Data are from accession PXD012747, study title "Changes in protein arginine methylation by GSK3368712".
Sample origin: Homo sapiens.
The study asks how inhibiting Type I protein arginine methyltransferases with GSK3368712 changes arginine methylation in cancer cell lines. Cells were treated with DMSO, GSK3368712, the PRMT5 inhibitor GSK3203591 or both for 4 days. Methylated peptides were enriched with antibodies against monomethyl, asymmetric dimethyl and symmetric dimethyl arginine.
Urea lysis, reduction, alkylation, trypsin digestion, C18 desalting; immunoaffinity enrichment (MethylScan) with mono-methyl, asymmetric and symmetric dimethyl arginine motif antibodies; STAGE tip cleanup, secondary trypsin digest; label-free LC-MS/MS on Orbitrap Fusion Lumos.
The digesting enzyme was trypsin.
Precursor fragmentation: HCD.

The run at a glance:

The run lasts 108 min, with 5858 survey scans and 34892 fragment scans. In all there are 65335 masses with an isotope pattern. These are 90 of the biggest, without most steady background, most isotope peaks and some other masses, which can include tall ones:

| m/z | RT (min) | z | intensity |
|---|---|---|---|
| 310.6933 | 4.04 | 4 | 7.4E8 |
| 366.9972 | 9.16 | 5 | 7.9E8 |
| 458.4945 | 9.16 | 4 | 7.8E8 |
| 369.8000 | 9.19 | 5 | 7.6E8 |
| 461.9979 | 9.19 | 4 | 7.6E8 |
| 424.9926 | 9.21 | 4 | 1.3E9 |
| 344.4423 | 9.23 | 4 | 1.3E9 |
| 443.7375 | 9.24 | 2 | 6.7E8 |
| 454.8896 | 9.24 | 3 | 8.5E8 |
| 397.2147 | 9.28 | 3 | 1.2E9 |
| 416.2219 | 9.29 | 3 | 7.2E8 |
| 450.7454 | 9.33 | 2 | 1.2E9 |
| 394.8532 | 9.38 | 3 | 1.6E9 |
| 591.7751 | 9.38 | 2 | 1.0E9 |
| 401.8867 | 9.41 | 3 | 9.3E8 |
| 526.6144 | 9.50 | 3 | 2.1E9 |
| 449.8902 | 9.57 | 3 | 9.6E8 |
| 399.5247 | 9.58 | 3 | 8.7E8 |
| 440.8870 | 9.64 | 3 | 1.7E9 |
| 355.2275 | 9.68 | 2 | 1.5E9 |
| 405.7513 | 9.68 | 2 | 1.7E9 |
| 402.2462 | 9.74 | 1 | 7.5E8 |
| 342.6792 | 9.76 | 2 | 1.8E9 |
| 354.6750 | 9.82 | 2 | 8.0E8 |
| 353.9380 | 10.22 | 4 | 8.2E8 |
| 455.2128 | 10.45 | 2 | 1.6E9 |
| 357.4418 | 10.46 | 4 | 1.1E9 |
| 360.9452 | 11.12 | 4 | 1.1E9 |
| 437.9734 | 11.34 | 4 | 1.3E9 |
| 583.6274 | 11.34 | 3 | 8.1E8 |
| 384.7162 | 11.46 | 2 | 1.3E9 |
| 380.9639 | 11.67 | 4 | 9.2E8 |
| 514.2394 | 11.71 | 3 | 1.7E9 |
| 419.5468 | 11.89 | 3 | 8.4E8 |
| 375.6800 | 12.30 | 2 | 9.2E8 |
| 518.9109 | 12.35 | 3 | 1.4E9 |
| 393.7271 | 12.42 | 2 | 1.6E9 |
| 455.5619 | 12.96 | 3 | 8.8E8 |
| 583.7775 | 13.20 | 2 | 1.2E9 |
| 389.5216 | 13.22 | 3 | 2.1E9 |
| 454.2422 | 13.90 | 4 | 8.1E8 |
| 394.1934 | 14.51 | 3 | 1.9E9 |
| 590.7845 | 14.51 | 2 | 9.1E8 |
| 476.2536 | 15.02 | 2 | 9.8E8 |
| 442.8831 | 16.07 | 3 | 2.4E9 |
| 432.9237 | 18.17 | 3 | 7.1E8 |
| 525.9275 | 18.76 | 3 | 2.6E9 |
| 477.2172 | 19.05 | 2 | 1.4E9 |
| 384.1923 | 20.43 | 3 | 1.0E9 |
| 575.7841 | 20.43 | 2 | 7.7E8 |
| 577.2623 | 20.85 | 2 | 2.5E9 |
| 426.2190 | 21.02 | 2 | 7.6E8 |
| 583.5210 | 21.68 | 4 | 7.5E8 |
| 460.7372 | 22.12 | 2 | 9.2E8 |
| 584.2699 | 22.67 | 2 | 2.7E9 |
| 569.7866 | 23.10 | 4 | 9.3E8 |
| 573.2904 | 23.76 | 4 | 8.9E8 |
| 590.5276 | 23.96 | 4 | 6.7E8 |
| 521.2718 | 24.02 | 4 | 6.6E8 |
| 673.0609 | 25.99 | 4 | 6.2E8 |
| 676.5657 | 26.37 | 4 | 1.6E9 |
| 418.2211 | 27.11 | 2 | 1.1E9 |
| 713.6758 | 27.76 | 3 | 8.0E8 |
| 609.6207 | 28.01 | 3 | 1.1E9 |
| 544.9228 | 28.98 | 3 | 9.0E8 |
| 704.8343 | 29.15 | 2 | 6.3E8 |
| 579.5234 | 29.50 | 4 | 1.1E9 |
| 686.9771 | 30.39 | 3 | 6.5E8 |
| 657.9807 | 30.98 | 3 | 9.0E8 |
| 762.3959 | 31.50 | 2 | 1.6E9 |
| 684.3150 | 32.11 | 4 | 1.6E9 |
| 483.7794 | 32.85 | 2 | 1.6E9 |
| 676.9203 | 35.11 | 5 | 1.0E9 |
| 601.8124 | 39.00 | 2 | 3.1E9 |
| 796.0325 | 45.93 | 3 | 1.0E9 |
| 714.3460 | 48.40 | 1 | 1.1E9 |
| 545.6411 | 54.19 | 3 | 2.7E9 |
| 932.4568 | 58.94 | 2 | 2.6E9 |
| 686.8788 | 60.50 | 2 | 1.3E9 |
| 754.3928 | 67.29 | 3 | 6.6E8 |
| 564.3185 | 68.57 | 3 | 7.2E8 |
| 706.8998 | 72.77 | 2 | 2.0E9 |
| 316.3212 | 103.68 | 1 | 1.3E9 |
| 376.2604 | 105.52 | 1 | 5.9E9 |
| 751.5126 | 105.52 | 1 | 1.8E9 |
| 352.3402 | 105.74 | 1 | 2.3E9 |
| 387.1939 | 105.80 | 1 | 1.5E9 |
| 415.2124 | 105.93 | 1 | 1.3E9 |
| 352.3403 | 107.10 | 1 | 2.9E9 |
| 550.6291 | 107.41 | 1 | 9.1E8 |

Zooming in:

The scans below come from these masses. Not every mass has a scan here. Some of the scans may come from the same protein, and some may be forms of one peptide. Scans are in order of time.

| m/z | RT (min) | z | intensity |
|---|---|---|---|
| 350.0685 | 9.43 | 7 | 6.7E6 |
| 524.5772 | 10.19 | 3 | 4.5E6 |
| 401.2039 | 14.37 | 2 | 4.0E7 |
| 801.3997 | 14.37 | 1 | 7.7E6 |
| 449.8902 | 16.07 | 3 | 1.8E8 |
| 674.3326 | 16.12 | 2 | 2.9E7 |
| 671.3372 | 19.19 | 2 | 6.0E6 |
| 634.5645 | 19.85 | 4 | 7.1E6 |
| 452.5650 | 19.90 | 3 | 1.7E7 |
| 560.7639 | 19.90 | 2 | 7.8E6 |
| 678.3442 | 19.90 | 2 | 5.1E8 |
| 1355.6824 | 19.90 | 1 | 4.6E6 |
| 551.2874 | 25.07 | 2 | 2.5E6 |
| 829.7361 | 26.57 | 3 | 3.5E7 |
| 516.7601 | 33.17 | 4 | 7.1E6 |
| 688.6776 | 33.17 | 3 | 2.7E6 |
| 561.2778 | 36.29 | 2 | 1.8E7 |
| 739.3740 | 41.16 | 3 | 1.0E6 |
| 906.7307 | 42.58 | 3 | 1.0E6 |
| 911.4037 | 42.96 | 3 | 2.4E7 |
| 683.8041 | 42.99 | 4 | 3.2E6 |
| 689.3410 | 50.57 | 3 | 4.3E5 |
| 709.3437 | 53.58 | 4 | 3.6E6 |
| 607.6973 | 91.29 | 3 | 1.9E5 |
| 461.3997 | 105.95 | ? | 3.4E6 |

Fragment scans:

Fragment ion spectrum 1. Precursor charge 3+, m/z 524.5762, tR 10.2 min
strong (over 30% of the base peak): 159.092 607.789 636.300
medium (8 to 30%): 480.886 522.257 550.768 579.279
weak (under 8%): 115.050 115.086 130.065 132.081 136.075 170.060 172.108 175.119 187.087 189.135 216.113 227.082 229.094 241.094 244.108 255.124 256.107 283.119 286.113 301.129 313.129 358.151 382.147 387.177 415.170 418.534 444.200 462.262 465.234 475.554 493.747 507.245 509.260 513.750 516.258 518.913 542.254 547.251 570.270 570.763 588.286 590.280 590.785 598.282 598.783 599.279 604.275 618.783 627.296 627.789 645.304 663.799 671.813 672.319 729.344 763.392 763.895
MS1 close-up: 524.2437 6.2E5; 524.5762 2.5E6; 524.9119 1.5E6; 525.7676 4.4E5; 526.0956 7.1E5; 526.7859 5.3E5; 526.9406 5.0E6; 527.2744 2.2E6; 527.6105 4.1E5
Shortlist:
1. GGWGGGGGGGGR(+28.03)GGGGGGGGR (outside chance)
Fragment ions: y18++ (636.300); y17++ (607.789); Imm-W (159.092); y16++ (579.279); y15++ (550.768); y14++ (522.257); y18-NH3++ (627.789); y17-NH3++ (599.279); b4+ (358.151); y13++ (493.747); b3+ (301.129); internal-GW (244.108); internal-GGGG (229.094); a5+ (387.177); internal-GW-CO (216.113); b5+ (415.170); y16-NH3++ (570.763); b2+ (115.050); b3-H2O+ (283.119); y12++ (465.234); y15-NH3++ (542.254); y19++ (729.344); y1+ (175.119)

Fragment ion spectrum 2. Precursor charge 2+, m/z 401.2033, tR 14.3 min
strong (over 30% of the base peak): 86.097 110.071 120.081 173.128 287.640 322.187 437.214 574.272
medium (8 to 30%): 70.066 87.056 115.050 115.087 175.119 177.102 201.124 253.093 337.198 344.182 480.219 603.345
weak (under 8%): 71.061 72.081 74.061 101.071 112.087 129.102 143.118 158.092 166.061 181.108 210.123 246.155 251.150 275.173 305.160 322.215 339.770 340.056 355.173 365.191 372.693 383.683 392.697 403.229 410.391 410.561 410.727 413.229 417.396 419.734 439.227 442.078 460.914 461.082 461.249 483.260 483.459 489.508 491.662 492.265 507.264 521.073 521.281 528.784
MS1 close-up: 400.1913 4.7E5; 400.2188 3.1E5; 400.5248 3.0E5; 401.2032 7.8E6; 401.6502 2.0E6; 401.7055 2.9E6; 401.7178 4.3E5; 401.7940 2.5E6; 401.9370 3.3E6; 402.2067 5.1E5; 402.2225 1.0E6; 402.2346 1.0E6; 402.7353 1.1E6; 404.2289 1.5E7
Shortlist:
1. GGLHDFR (secure)
Fragment ions: y4++ (287.640); y2+ (322.187); Imm-L/I (86.097); Imm-H (110.071); Imm-F (120.081); y3+ (437.214); y4+ (574.272); y1+ (175.119); a2+ (87.056); internal-HD (253.093); y5++ (344.182); b5+ (480.219); a4+ (337.198); b2+ (115.050); y6++ (372.693); b4+ (365.191); Imm-R-NH3 (112.087); y1-NH3+ (158.092); internal-LH (251.150); y2-NH3+ (305.160); b3-H2O+ (210.123)

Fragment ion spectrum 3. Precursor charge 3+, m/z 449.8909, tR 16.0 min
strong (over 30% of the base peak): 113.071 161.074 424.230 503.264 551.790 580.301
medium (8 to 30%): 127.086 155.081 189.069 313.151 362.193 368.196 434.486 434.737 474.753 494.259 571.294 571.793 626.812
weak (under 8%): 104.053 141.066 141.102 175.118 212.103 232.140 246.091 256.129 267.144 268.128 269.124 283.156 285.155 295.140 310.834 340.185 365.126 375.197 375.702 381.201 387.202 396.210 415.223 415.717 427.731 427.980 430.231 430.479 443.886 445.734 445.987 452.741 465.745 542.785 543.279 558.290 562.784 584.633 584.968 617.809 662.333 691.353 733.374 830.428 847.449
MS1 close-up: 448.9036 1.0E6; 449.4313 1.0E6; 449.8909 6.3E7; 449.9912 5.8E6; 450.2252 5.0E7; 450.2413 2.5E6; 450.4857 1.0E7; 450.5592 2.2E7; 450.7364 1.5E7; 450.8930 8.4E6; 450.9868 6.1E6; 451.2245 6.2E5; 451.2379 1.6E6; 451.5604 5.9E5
Shortlist:
1. GMGPGTPAGYGR(+14.02)GR (secure)
Fragment ions: y8++ (424.230); y12++ (580.301); y10++ (503.264); y11++ (551.790); a2+ (161.074); y11+++ (368.196); internal-GP-CO (127.086); internal-GP (155.081); b2+ (189.069); y12-NH3++ (571.793); y9++ (474.753); y10-H2O++ (494.259); internal-GPGT (313.151); y12-H2O++ (571.294); y8-NH3++ (415.717); y8-NH3+ (830.428); y8+ (847.449); internal-PGT (256.129); y7++ (375.702); internal-GPG (212.103); b3+ (246.091); y11-NH3++ (543.279); Imm-M (104.053); y6-NH3+ (662.333); y9-H2O++ (465.745); y11-H2O++ (542.785); y12+++ (387.202); y1+ (175.118); p-H2O+++ (443.886); y7-NH3+ (733.374); y6++ (340.185); y2+ (232.140)

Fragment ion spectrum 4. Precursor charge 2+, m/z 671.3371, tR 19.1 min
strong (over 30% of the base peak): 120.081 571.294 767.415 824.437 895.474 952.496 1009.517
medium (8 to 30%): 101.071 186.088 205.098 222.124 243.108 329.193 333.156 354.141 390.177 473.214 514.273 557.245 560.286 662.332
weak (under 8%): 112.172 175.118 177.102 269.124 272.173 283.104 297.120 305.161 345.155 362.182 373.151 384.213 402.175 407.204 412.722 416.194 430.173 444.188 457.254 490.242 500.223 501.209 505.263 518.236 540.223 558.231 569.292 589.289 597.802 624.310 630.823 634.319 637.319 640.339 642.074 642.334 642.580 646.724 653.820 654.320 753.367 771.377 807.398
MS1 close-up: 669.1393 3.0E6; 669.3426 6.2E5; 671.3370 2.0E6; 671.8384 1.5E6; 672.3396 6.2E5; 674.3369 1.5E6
Shortlist:
1. FGQGGAGPVGGQGPR (secure)
Fragment ions: y9+ (824.437); y12+ (1009.517); y8+ (767.415); y6+ (571.294); y11+ (952.496); Imm-F (120.081); y10+ (895.474); Imm-Q (101.071); b3+ (333.156); p-H2O++ (662.332); y3+ (329.193); b2+ (205.098); internal-GQ (186.088); b4+ (390.177); b7-H2O+ (557.245); internal-GQG (243.108); y5+ (514.273); y14-NH3++ (589.289); y13++ (569.292); b6-NH3+ (501.209); a3+ (305.161); y9++ (412.722); y8++ (384.213); b6-H2O+ (500.223); y14++ (597.802); b6+ (518.236); a4+ (362.182); a2+ (177.102); b5-NH3+ (430.173); y2+ (272.173); a6+ (490.242); b7-NH3+ (558.231); b9+ (771.377); y1+ (175.118); b9-H2O+ (753.367); b4-NH3+ (373.151); y4+ (457.254); y12++ (505.263)

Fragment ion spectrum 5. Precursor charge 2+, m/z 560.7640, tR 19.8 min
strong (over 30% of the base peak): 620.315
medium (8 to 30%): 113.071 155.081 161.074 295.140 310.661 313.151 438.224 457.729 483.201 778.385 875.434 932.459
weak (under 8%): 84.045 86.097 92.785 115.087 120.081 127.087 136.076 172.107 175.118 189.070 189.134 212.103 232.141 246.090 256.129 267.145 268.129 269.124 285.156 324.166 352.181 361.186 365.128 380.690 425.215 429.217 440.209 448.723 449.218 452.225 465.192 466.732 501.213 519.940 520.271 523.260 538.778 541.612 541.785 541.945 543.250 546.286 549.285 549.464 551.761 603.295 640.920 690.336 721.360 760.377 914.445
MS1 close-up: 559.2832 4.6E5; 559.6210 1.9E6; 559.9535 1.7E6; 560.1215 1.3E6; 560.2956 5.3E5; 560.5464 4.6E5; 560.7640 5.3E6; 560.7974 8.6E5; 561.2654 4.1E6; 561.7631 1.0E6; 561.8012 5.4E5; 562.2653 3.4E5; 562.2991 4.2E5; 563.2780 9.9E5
Compared with scan 3, the neutral mass is about 227.14 Da lighter. The peaks in common include that scan's b2+, b3+, y1+ and y2+. Shifted by that mass, divided by the ion's charge: scan 3's y8+ to 620.315 (y6+ here), y8++ to 310.661 (y6++ here), y9++ to 361.186 (y7++ here), y11++ to 438.224 (y9++ here), y12++ to 466.732 (y10++ here).
Shortlist:
1. GMGPGTPAGYGR (secure)
Fragment ions: y6+ (620.315); y10+ (932.459); y9++ (438.224); internal-GPGT (313.151); y10-H2O++ (457.729); internal-GP (155.081); y8+ (778.385); y6++ (310.661); b6-H2O+ (483.201); a2+ (161.074); y9+ (875.434); internal-GP-CO (127.087); y10++ (466.732); y7-H2O++ (352.181); b2+ (189.070); y7+ (721.360); internal-PGT (256.129); internal-GPG (212.103); y4+ (452.225); y9-H2O++ (429.217); y5+ (523.260); p-H2O++ (551.761); y2+ (232.141); Imm-Y (136.076); b3+ (246.090); y7++ (361.186); y1+ (175.118); y8-H2O+ (760.377); b6+ (501.213); y10-H2O+ (914.445); y8-H2O++ (380.690)

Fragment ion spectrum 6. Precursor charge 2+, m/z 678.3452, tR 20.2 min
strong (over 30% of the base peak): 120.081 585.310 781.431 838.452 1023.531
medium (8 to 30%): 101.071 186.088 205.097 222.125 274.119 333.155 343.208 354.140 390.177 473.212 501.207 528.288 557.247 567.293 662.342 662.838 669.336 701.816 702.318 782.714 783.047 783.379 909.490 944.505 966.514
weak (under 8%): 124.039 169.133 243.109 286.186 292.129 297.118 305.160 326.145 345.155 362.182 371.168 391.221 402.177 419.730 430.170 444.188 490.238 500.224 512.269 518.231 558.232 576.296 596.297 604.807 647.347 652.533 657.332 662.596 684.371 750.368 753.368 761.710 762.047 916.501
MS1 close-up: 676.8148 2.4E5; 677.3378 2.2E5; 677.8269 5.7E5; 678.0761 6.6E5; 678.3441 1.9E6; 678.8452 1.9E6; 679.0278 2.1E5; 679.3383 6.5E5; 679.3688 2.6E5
Against scan 4, the neutral mass is about 14.02 Da heavier. Recurring here: that scan's b2+, b3+, b4+ and b6+. Shifted by that mass: that scan's y2+ to 286.186, y3+ to 343.208, y5+ to 528.288, y6+ to 585.310, y8+ to 781.431.
Shortlist:
1. FGQGGAGPVGGQGPR(+14.02) (secure)
Fragment ions: y9+ (838.452); y8+ (781.431); y12+ (1023.531); Imm-F (120.081); y6+ (585.310); y10+ (909.490); y11+ (966.514); Imm-Q (101.071); p-H2O++ (669.336); b3+ (333.155); b4+ (390.177); b7-H2O+ (557.247); b2+ (205.097); y5+ (528.288); b6-NH3+ (501.207); y3+ (343.208); internal-GQ (186.088); y8++ (391.221); b6-H2O+ (500.224); internal-GQG (243.109); y14-NH3++ (596.297); y14++ (604.807); y9++ (419.730); a3+ (305.160); y13++ (576.296); a6+ (490.238); y7+ (684.371); y12++ (512.269); b5-NH3+ (430.170); a4+ (362.182); y2+ (286.186); b7-NH3+ (558.232); b6+ (518.231); b9-H2O+ (753.368)

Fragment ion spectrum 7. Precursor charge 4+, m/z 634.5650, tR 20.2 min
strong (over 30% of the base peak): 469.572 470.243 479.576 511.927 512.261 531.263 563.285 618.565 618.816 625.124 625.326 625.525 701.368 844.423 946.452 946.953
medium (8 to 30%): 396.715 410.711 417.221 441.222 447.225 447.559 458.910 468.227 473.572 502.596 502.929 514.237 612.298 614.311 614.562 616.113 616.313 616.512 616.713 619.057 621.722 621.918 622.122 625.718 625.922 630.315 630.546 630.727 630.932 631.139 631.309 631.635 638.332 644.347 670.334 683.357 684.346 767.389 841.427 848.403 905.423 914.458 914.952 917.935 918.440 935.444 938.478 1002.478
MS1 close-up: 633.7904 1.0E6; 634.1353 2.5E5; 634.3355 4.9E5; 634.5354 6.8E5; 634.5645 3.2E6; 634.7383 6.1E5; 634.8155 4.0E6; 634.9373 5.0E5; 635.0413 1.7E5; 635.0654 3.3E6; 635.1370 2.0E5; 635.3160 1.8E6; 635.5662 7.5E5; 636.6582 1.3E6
Shortlist:
1. GGGGGR(+14.02)GGLHDFR(+14.02)SPPPGM(+15.99)GLNQNR (favoured)
Fragment ions: y4+ (531.263); y6+ (701.368); b18++ (844.423); b15+++ (479.576); b18+++ (563.285); p-CH4SO++++ 13C (618.816); b20++ 13C (946.953); b16+++ 13C (512.261); b16+++ (511.927); b20++ (946.452); p-CH4SO++++ (618.565); b11+ (935.444); b20+++ (631.309); y9-CH4SO+ (938.478); y8+ (905.423); y8-CH4SO+ (841.427); y9+ (1002.478); b19+++ (612.298); y5+ (644.347); y3+ (417.221); y4-NH3+ (514.237); y16-NH3++ (918.440); b11++ (468.227); b10++ (410.711); b14++ (670.334); y7+ (848.403); b9+ (683.357); b14+++ 13C (447.559); b19++ (917.935); y6-NH3+ (684.346); b16++ (767.389); b14+++ (447.225)

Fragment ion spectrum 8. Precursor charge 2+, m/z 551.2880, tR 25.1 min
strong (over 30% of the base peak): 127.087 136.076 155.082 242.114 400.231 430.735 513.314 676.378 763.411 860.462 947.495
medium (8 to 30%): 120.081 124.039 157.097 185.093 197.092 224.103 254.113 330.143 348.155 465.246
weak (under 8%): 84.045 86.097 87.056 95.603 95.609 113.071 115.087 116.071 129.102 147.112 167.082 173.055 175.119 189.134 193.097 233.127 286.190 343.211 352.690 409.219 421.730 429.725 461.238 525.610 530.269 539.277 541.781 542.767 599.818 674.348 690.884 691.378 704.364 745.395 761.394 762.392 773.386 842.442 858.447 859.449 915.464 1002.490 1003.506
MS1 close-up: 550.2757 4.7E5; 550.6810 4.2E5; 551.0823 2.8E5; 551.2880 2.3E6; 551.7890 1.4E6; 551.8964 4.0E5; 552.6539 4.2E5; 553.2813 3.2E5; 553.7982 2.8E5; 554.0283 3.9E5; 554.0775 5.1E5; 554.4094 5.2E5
Shortlist:
1. GPSPSYLGGPR(+14.02) (secure)
Fragment ions: y8+ (860.462); y8++ (430.735); b2+ (155.082); a2+ (127.087); Imm-Y (136.076); y4+ (400.231); y9+ (947.495); y7+ (763.411); b3+ (242.114); y6+ (676.378); y5+ (513.314); y9-H2O++ (465.246); internal-PS (185.093); internal-PS-CO (157.097); b3-H2O+ (224.103); internal-PSY (348.155); internal-PSY-H2O (330.143); y3+ (343.211); Imm-L/I (86.097); internal-PS-H2O (167.082); y1+ (189.134); internal-PSYL (461.238); y7-H2O+ (745.395); y8-H2O++ (421.730); y2+ (286.190)

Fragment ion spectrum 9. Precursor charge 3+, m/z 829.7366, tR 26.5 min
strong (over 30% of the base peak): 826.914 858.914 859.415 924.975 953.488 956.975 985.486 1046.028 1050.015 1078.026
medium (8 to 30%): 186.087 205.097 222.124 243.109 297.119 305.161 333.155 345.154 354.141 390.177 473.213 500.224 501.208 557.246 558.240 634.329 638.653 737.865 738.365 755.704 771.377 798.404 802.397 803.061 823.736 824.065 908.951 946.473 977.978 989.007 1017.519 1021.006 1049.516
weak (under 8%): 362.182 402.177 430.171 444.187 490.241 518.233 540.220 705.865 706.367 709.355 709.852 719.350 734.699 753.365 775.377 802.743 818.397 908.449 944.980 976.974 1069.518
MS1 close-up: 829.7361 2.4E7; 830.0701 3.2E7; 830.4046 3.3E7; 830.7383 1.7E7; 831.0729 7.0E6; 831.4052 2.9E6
Shortlist:
1. FGQGGAGPVGGQGPR(+14.02)GM(+15.99)GPGTPAGYGR(+14.02) (outside chance)
Fragment ions: y21++ (985.486); y18++ 13C (859.415); y18++ (858.914); y20++ (956.975); y24++ (1078.026); y21-CH4SO++ (953.488); y24-CH4SO++ (1046.028); y23++ 13C (1050.015); y20-CH4SO++ (924.975); y18-CH4SO++ (826.914); y22++ (1021.006); y23++ (1049.516); p-NH3+++ (824.065); b3+ (333.155); y6+ (634.329); y23-CH4SO++ (1017.519); y15++ 13C (738.365); y15++ (737.865); y22-CH4SO++ (989.007); b7-H2O+ (557.246); b6-NH3+ (501.208); b4+ (390.177); b2+ (205.097); p-H2O+++ (823.736); y10+ (946.473); internal-GQ (186.087); internal-GQG (243.109); b6-H2O+ (500.224); a3+ (305.161); y19++ 13C (908.951); b9+ (771.377); b9-H2O+ (753.365); b6+ (518.233); y15-CH4SO++ 13C (706.367); y19++ (908.449); b5-NH3+ (430.171); y8-NH3+ (775.377); y21-NH3++ (976.974); y14++ 13C (709.852); y15-CH4SO++ (705.865); y24-NH3++ (1069.518); a4+ (362.182); y14++ (709.355); a6+ (490.241)

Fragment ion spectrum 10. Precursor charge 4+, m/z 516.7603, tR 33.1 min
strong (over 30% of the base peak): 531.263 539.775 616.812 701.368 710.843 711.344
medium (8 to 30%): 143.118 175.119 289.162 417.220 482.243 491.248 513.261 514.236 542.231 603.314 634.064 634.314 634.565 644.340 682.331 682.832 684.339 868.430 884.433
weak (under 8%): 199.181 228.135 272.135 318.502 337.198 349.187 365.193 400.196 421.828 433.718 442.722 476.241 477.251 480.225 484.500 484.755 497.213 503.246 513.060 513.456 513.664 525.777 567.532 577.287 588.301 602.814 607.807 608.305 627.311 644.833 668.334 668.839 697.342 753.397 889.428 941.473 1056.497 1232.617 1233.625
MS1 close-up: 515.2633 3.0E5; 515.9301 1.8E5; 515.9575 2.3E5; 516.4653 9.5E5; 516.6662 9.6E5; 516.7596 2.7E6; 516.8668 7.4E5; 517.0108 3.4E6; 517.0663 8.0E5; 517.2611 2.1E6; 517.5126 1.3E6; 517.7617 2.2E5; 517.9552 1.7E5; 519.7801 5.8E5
Relative to scan 2, the neutral mass is about 1262.62 Da heavier. The peaks in common include scan 2's b4+, b5+ and y1+.
Shortlist:
1. GGLHDFR(+14.02)SPPPGMGLNQNR (secure)
Fragment ions: y4+ (531.263); b12++ (616.812); b14++ 13C (711.344); y6+ (701.368); b14++ (710.843); b10++ (539.775); y4-NH3+ (514.236); y3+ (417.220); b9++ (491.248); y12++ (634.314); y6-NH3+ (684.339); b13++ 13C (682.832); b13++ (682.331); b9-H2O++ (482.243); y1+ (175.119); y2+ (289.162); b8+ (884.433); b5+ (480.225); b11++ (588.301); y8+ (889.428); b8++ (442.722); y2-NH3+ (272.135); b4+ (365.193); y3-NH3+ (400.196); b12-H2O++ 13C (608.305); b12+ 13C (1233.625); a4+ (337.198); b12-H2O++ (607.807); b8-H2O++ (433.718); b12+ (1232.617); internal-PPPG (349.187); b3+ (228.135)

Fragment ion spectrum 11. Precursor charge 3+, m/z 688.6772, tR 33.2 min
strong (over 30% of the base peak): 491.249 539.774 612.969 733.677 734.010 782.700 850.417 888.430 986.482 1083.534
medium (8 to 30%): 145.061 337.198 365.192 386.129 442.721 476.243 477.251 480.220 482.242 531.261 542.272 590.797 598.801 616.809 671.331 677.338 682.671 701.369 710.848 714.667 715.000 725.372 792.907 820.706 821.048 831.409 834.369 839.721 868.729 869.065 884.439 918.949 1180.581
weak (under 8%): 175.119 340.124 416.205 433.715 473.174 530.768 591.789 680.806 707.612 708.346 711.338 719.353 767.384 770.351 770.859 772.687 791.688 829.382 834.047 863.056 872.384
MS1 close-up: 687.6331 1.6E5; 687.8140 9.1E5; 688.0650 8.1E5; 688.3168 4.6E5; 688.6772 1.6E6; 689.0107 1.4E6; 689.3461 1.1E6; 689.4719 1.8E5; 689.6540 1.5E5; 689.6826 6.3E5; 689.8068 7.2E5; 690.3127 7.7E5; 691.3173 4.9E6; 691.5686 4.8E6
Same neutral mass as scan 10, at another charge and at about the same time. Shared peaks include scan 10's b8++, b9++, b10++, b12++, b14++, y1+, y4+ and y6+.
Shortlist:
1. GGLHDFR(+14.02)SPPPGMGLNQNR (secure)
Fragment ions: y9+ (986.482); y15++ (850.417); b17++ (888.430); b10++ (539.774); y10+ (1083.534); b9++ (491.249); y16+++ (612.969); y6+ (701.369); y14++ (792.907); y11++ (590.797); y10++ (542.272); y16++ (918.949); y4+ (531.261); b8++ (442.721); b8+ (884.439); b9-H2O++ (482.242); b12++ (616.809); b5+ (480.220); p-H2O+++ (682.671); y11+ (1180.581); a4+ (337.198); b14++ (710.848); b4+ (365.192); b8-H2O++ (433.715); b10-H2O++ (530.768); b15++ (767.384); y1+ (175.119)

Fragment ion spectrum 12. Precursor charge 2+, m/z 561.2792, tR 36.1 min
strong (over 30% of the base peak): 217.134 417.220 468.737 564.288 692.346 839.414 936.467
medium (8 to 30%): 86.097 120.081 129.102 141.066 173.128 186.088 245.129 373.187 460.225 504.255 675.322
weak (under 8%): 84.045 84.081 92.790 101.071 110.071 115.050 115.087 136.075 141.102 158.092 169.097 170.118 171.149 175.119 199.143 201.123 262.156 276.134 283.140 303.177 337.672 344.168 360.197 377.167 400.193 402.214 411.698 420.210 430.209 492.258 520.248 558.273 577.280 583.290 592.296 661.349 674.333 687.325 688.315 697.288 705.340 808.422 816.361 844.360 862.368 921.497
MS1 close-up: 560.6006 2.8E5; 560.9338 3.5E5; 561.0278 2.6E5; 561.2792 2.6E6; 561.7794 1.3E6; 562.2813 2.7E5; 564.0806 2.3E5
Shortlist:
1. GGAPFQFGGQR (secure)
Fragment ions: y8++ (468.737); y5+ (564.288); y6+ (692.346); y7+ (839.414); internal-PF-CO (217.134); y4+ (417.220); y8+ (936.467); internal-PF (245.129); internal-PFQ (373.187); Imm-F (120.081); y8-NH3++ (460.225); y9++ (504.255); b3+ (186.088); y6-NH3+ (675.322); Imm-Q (101.071); y1+ (175.119); internal-PFQFG (577.280); b2+ (115.050); b4+ (283.140); y3+ (360.197); Imm-Q-NH3 (84.045); internal-FQ (276.134); b7+ (705.340); y7++ (420.210); internal-AP (169.097); b5+ (430.209); internal-AP-CO (141.102); a5+ (402.214); b7-H2O+ (687.325); y4-NH3+ (400.193); y7-NH3++ (411.698); a3+ (158.092); y2+ (303.177)

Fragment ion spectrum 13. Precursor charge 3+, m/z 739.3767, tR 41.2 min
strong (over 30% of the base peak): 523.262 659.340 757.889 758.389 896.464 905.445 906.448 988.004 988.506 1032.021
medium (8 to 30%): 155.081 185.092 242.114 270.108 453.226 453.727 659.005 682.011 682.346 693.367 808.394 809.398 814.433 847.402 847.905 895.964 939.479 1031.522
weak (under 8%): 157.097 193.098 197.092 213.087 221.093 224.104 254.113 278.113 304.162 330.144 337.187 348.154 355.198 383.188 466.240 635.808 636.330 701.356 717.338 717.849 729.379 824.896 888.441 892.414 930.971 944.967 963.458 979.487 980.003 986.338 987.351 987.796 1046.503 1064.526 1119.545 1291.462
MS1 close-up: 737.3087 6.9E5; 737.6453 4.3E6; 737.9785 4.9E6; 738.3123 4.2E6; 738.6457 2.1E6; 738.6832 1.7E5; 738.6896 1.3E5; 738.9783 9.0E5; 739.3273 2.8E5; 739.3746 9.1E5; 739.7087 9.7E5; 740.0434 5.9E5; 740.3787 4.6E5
Against scan 8, the neutral mass is about 1114.55 Da heavier. Shared peaks include scan 8's b2+ and b3+. Moved by the same mass, divided by the ion's charge: that scan's y8++ to 988.004 (y18++ here).
Shortlist:
1. GPSPSYLGGPR(+28.03)GVAPSQFEER (probable)
Fragment ions: y18++ 13C (988.506); y18++ (988.004); y19++ 13C (1032.021); y14++ 13C (758.389); y16++ 13C (896.464); y18+++ 13C (659.340); y14++ (757.889); y19++ (1031.522); y17++ (939.479); y16++ (895.964); y15++ (814.433); y18+++ (659.005); b2+ (155.081); b3+ (242.114); y7+ (892.414); y2+ (304.162); internal-VAPS (355.198); y13++ (729.379); b3-H2O+ (224.104); y8+ (963.458); y17-NH3++ (930.971); internal-PSY (348.154); y10+ (1119.545); y18-NH3++ (979.487); internal-PSY-H2O (330.144)

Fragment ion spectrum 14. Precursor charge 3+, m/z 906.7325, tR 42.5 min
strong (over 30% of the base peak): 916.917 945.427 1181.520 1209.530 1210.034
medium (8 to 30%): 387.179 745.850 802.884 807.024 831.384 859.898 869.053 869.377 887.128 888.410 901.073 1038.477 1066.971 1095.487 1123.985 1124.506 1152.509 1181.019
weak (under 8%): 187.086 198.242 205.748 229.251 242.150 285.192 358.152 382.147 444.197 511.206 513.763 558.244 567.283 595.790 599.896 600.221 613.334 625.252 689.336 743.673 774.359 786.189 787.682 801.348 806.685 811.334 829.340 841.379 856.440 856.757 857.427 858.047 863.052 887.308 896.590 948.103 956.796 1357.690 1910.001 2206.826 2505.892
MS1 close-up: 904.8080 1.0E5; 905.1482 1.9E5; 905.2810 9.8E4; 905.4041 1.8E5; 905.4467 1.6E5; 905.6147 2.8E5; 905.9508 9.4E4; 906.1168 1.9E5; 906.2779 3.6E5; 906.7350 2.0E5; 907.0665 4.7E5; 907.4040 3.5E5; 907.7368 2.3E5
Shortlist:
1. GGWGGGGGGWGGGGGGGGGWGGGGGGGR(+14.02)GGFQGR (probable)
2. GGWGGGGGGWGGGGGGGGGWGGGGGGGRGGFQGR(+14.02) (outside chance)
Fragment ions, assuming the first: y24++ (945.427); y31++ 13C (1210.034); y30++ 13C (1181.520); y23++ (916.917); y31++ (1209.530); y29++ (1152.509); y25++ (1038.477); y30++ (1181.019); y28++ (1123.985); y27++ (1095.487); y26++ (1066.971); y20++ (831.384); y31+++ 13C (807.024); y22++ (888.410); y17++ (745.850); y21++ (859.898); y19++ (802.884); y14++ (595.790); y31+++ (806.685); y18++ (774.359); b9-H2O+ (625.252); b7-H2O+ (511.206); b10+ (829.340); b10-H2O+ (811.334); b4+ (358.152); y13++ (567.283)

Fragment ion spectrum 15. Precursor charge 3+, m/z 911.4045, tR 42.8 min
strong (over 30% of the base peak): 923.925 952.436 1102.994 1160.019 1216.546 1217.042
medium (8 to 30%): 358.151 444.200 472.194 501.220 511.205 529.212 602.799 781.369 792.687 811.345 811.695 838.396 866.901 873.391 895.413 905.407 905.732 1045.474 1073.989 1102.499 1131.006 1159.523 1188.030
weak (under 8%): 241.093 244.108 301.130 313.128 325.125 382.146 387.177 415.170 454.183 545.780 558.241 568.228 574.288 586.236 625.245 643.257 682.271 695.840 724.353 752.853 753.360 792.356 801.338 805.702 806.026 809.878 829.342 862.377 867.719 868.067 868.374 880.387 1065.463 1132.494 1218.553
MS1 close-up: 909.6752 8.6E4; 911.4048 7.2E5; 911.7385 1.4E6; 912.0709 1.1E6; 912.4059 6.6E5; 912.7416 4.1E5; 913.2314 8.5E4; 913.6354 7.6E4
Compared with scan 14, the neutral mass is about 14.02 Da heavier. Shared peaks include that scan's b4+ and b10+. Moved by the same mass, divided by the ion's charge: that scan's y13++ to 574.288, y14++ to 602.799, y17++ to 752.853, y18++ to 781.369, y19++ to 809.878.
Shortlist:
1. GGWGGGGGGWGGGGGGGGGWGGGGGGGR(+28.03)GGFQGR (favoured)
2. GGWGGGGGGWGGGGGGGGGWGGGGGGGRGGFQGR(+28.03) (outside chance)
Fragment ions, assuming the first: y24++ (952.436); y31++ 13C (1217.042); y23++ (923.925); y31++ (1216.546); y29++ 13C (1160.019); y27++ 13C (1102.994); y30++ (1188.030); y25++ (1045.474); y26++ (1073.989); y28++ (1131.006); y22++ (895.413); p-NH3+++ (905.732); y27++ (1102.499); y29++ (1159.523); y14++ (602.799); y21++ (866.901); y32+++ (873.391); b4+ (358.151); b7-H2O+ (511.205); a7+ (501.220); p-H2O+++ (905.407); a6+ (444.200); y20++ (838.396); b6+ (472.194); b7+ (529.212); y18++ (781.369); y19++ (809.878); b9-H2O+ (625.245); b8-H2O+ (568.228); y16++ (724.353); a5+ (387.177); b5+ (415.170); a10+ (801.338); y15++ (695.840); y26-NH3++ (1065.463); b9+ (643.257); b10+ (829.342); y17++ 13C (753.360); b3+ (301.130); y13++ (574.288); a8+ (558.241); b8+ (586.236); y12++ (545.780); b6-H2O+ (454.183); internal-GW (244.108); y17++ (752.853)

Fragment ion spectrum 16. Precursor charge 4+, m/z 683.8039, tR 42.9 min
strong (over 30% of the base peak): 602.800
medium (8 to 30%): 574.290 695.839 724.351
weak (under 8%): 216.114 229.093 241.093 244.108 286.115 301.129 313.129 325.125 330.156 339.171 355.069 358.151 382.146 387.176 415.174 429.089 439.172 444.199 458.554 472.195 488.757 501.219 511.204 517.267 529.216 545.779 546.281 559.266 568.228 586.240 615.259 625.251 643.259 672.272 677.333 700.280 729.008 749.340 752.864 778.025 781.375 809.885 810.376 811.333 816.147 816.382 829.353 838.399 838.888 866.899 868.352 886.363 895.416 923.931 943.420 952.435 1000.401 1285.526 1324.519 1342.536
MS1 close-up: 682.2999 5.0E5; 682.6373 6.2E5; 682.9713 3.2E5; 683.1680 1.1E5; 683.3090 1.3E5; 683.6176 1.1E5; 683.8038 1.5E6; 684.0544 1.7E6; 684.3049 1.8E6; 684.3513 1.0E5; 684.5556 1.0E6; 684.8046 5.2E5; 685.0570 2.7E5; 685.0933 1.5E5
Compared with scan 14, the neutral mass is about 14.01 Da heavier. Recurring here: that scan's b4+. Moved by the same mass, divided by the ion's charge: that scan's y13++ to 574.290, y14++ to 602.800, y17++ to 752.864, y18++ to 781.375, y19++ to 809.885.
Shortlist:
1. GGWGGGGGGWGGGGGGGGGWGGGGGGGR(+28.03)GGFQGR (favoured)
2. GGWGGGGGGWGGGGGGGGGWGGGGGGGRGGFQGR(+28.03) (outside chance)
Fragment ions, assuming the first: y14++ (602.800); y13++ (574.290); y15++ (695.839); y16++ (724.351); y17++ (752.864); y12++ 13C (546.281); y18++ (781.375); y12++ (545.779); y24++ (952.435); y19++ (809.885); b19+ (1342.536); b4+ (358.151); a5+ (387.176); y20++ (838.399); y11++ (517.267); y23++ (923.931); b9-H2O+ (625.251); y21++ (866.899); a7+ (501.219); b10-H2O+ (811.333); b19-H2O+ (1324.519); a6+ (444.199); b7-H2O+ (511.204); b7+ (529.216); internal-GW (244.108); b9+ (643.259); b8+ (586.240); y22++ (895.416); a4+ (330.156); b3+ (301.129); b5+ (415.174); b6+ (472.195); internal-GGGG (229.093); b13+ (1000.401); y10++ (488.757); b8-H2O+ (568.228); b11+ (886.363); internal-GW-CO (216.114); b11-H2O+ (868.352); y20+++ (559.266); b18+ (1285.526)

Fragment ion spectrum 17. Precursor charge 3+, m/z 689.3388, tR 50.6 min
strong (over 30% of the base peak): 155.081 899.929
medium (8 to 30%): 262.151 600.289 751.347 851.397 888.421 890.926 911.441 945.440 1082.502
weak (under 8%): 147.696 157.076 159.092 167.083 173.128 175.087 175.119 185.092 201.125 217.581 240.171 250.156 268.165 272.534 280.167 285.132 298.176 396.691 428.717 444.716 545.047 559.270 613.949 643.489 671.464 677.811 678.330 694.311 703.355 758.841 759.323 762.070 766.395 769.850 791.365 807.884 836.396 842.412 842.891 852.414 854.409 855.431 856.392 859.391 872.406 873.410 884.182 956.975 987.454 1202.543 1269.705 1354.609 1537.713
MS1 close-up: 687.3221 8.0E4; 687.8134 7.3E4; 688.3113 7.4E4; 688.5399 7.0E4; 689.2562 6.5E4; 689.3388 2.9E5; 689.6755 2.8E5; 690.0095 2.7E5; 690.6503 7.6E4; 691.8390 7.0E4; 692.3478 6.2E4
Shortlist:
1. GPIPSLFSGQHGPPPYGDSR (secure)
Fragment ions: y17++ (899.929); b2+ (155.081); y2+ (262.151); y9+ (945.440); y8+ (888.421); y16++ (851.397); y17+++ (600.289); y14++ (751.347); y10+ (1082.502); y17-H2O++ (890.926); b3+ (268.165); y15++ (807.884); y7+ (791.365); a3+ (240.171); y13+ (1354.609); y13++ (677.811); y8++ (444.716); y16-NH3++ (842.891); y6+ (694.311); y1+ (175.119); internal-IPS-H2O (280.167); internal-SL-CO (173.128); internal-IPS (298.176); b3-H2O+ (250.156); internal-SL (201.125); internal-PS (185.092); internal-PS-H2O (167.083)

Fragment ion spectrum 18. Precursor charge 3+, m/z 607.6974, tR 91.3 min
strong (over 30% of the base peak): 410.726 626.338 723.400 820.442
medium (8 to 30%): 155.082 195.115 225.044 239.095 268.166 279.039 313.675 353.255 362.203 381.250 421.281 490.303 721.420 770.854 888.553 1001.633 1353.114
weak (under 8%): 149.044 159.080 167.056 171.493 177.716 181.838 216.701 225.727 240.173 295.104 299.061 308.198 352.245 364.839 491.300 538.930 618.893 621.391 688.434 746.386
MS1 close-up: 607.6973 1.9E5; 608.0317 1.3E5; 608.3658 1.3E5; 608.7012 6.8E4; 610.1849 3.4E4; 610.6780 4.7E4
Shortlist:
1. GPLIPPLLSLPPPPWGR(+14.02) (secure)
Fragment ions: y7+ (820.442); y7++ (410.726); y5+ (626.338); y6+ (723.400); b3+ (268.166); a4+ (353.255); y6++ (362.203); b9+ (888.553); b10+ (1001.633); b2+ (155.082); b4+ (381.250); y5++ (313.675); internal-PLIP (421.281); internal-PP (195.115); internal-IPP (308.198); b7+ (688.434); a3+ (240.173)

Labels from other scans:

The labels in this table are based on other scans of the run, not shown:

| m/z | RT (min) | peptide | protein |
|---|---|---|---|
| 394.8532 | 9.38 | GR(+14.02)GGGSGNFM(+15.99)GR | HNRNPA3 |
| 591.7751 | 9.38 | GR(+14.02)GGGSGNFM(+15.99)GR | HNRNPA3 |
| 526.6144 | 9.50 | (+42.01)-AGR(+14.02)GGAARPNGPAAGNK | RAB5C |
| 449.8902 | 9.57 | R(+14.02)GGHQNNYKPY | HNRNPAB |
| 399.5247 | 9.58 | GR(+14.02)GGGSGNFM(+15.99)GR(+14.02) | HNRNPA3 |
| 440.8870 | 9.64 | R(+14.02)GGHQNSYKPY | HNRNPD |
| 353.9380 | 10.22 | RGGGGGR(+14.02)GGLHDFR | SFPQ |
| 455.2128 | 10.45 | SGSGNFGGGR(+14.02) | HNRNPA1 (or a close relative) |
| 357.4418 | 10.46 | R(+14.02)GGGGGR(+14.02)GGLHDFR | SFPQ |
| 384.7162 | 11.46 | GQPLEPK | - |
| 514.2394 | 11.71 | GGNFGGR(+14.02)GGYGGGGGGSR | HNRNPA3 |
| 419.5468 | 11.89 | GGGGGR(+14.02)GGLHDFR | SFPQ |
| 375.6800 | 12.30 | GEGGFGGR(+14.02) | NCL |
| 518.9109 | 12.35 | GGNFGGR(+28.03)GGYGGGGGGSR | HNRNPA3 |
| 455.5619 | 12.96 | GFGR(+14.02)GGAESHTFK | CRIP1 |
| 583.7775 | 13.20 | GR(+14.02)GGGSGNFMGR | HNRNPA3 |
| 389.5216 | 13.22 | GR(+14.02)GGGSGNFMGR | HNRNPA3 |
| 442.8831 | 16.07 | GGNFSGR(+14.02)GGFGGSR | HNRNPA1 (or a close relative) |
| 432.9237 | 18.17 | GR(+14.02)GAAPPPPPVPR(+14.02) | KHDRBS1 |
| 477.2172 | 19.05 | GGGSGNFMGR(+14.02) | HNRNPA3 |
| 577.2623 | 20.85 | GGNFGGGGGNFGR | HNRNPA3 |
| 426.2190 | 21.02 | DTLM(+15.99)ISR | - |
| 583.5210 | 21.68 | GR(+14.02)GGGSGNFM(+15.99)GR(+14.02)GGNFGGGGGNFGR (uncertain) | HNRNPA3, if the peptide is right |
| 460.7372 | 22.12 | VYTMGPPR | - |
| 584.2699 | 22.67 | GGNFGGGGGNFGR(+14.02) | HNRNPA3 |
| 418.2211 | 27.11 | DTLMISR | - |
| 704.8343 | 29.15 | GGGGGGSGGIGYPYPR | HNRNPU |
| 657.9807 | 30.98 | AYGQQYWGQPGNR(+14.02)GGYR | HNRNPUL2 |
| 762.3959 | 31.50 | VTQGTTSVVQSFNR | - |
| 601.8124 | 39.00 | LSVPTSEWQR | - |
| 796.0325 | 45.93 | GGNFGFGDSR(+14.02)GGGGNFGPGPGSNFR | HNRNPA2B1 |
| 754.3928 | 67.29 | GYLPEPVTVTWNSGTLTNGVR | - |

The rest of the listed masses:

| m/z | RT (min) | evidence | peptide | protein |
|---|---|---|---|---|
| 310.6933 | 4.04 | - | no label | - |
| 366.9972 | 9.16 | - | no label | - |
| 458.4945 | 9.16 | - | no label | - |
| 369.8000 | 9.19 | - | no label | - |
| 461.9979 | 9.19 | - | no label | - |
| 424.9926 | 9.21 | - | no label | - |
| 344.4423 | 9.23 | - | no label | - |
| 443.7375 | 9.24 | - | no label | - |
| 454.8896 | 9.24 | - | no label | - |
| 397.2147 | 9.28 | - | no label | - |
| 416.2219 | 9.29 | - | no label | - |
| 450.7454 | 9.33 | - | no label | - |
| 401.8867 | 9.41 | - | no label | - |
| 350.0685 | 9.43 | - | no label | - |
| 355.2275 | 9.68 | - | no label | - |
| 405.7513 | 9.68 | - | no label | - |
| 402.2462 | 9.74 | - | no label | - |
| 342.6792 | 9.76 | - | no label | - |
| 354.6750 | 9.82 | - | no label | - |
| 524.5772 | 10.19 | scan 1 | GGWGGGGGGGGR(+28.03)GGGGGGGGR (only a guess) | FAM98B, if the peptide is right |
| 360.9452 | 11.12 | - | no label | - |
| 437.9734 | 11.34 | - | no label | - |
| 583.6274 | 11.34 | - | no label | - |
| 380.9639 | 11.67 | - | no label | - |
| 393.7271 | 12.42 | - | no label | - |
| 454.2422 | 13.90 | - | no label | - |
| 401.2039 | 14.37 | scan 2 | GGLHDFR | SFPQ |
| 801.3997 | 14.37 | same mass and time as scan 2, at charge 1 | GGLHDFR | SFPQ |
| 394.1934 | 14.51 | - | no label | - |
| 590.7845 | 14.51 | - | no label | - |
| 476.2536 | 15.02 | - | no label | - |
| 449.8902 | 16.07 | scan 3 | GMGPGTPAGYGR(+14.02)GR | SFPQ |
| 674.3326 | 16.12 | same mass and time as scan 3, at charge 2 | GMGPGTPAGYGR(+14.02)GR | SFPQ |
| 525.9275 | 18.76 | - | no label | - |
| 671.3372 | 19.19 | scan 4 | FGQGGAGPVGGQGPR | SFPQ |
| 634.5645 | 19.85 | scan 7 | GGGGGR(+14.02)GGLHDFR(+14.02)SPPPGM(+15.99)GLNQNR (uncertain) | SFPQ, if the peptide is right |
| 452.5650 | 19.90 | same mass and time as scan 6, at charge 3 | FGQGGAGPVGGQGPR(+14.02) | SFPQ |
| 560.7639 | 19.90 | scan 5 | GMGPGTPAGYGR | SFPQ |
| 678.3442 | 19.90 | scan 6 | FGQGGAGPVGGQGPR(+14.02) | SFPQ |
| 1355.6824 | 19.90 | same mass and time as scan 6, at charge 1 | FGQGGAGPVGGQGPR(+14.02) | SFPQ |
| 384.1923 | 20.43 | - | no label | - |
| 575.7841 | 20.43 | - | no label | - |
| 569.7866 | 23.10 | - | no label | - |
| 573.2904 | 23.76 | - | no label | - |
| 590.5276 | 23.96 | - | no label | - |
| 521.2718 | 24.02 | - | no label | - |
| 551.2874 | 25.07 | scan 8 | GPSPSYLGGPR(+14.02) | DIDO1 |
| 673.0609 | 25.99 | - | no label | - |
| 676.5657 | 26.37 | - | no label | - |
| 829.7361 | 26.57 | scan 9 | FGQGGAGPVGGQGPR(+14.02)GM(+15.99)GPGTPAGYGR(+14.02) (only a guess) | SFPQ, if the peptide is right |
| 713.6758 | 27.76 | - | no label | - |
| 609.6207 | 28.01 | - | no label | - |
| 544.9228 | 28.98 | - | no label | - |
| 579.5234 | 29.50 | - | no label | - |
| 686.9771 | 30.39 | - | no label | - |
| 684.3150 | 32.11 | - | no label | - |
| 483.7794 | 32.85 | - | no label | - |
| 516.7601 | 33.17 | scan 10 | GGLHDFR(+14.02)SPPPGMGLNQNR | SFPQ |
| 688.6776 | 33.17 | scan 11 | GGLHDFR(+14.02)SPPPGMGLNQNR | SFPQ |
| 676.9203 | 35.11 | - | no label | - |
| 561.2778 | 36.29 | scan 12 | GGAPFQFGGQR | DIDO1 |
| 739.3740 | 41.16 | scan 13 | GPSPSYLGGPR(+28.03)GVAPSQFEER | DIDO1 |
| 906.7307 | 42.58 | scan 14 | GGWGGGGGGWGGGGGGGGGWGGGGGGGR(+14.02)GGFQGR (site uncertain) | FAM98B |
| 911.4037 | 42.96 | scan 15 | GGWGGGGGGWGGGGGGGGGWGGGGGGGR(+28.03)GGFQGR (uncertain) | FAM98B, if the peptide is right |
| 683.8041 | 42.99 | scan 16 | GGWGGGGGGWGGGGGGGGGWGGGGGGGR(+28.03)GGFQGR (uncertain) | FAM98B, if the peptide is right |
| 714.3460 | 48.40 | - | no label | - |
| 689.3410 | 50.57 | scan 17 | GPIPSLFSGQHGPPPYGDSR | DIDO1 |
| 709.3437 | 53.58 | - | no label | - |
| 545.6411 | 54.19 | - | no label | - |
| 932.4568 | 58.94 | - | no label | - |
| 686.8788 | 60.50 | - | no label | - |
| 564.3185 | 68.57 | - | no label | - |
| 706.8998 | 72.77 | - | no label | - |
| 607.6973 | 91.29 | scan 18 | GPLIPPLLSLPPPPWGR(+14.02) | PRR3 |
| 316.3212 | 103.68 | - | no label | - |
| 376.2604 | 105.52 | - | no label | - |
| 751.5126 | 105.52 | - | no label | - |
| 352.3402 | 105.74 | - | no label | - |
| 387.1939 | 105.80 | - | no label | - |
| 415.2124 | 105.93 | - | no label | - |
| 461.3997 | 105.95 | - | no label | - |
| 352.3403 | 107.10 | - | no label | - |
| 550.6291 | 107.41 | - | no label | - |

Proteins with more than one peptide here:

- Scans 2, 3, 4, 5, 6, 10 and 11: 5 peptides of Splicing factor, proline- and glutamine-rich (SFPQ, P23246). These scans cover residues 26-44 and 667-695 of its 707 residues. Scans 7 and 9 may belong here too.
- Scans 8, 12, 13 and 17: 4 peptides of Death-inducer obliterator 1 (DIDO1, Q9BTC0). These scans cover residues 1805-1845 and 1883-1893 of its 2240 residues.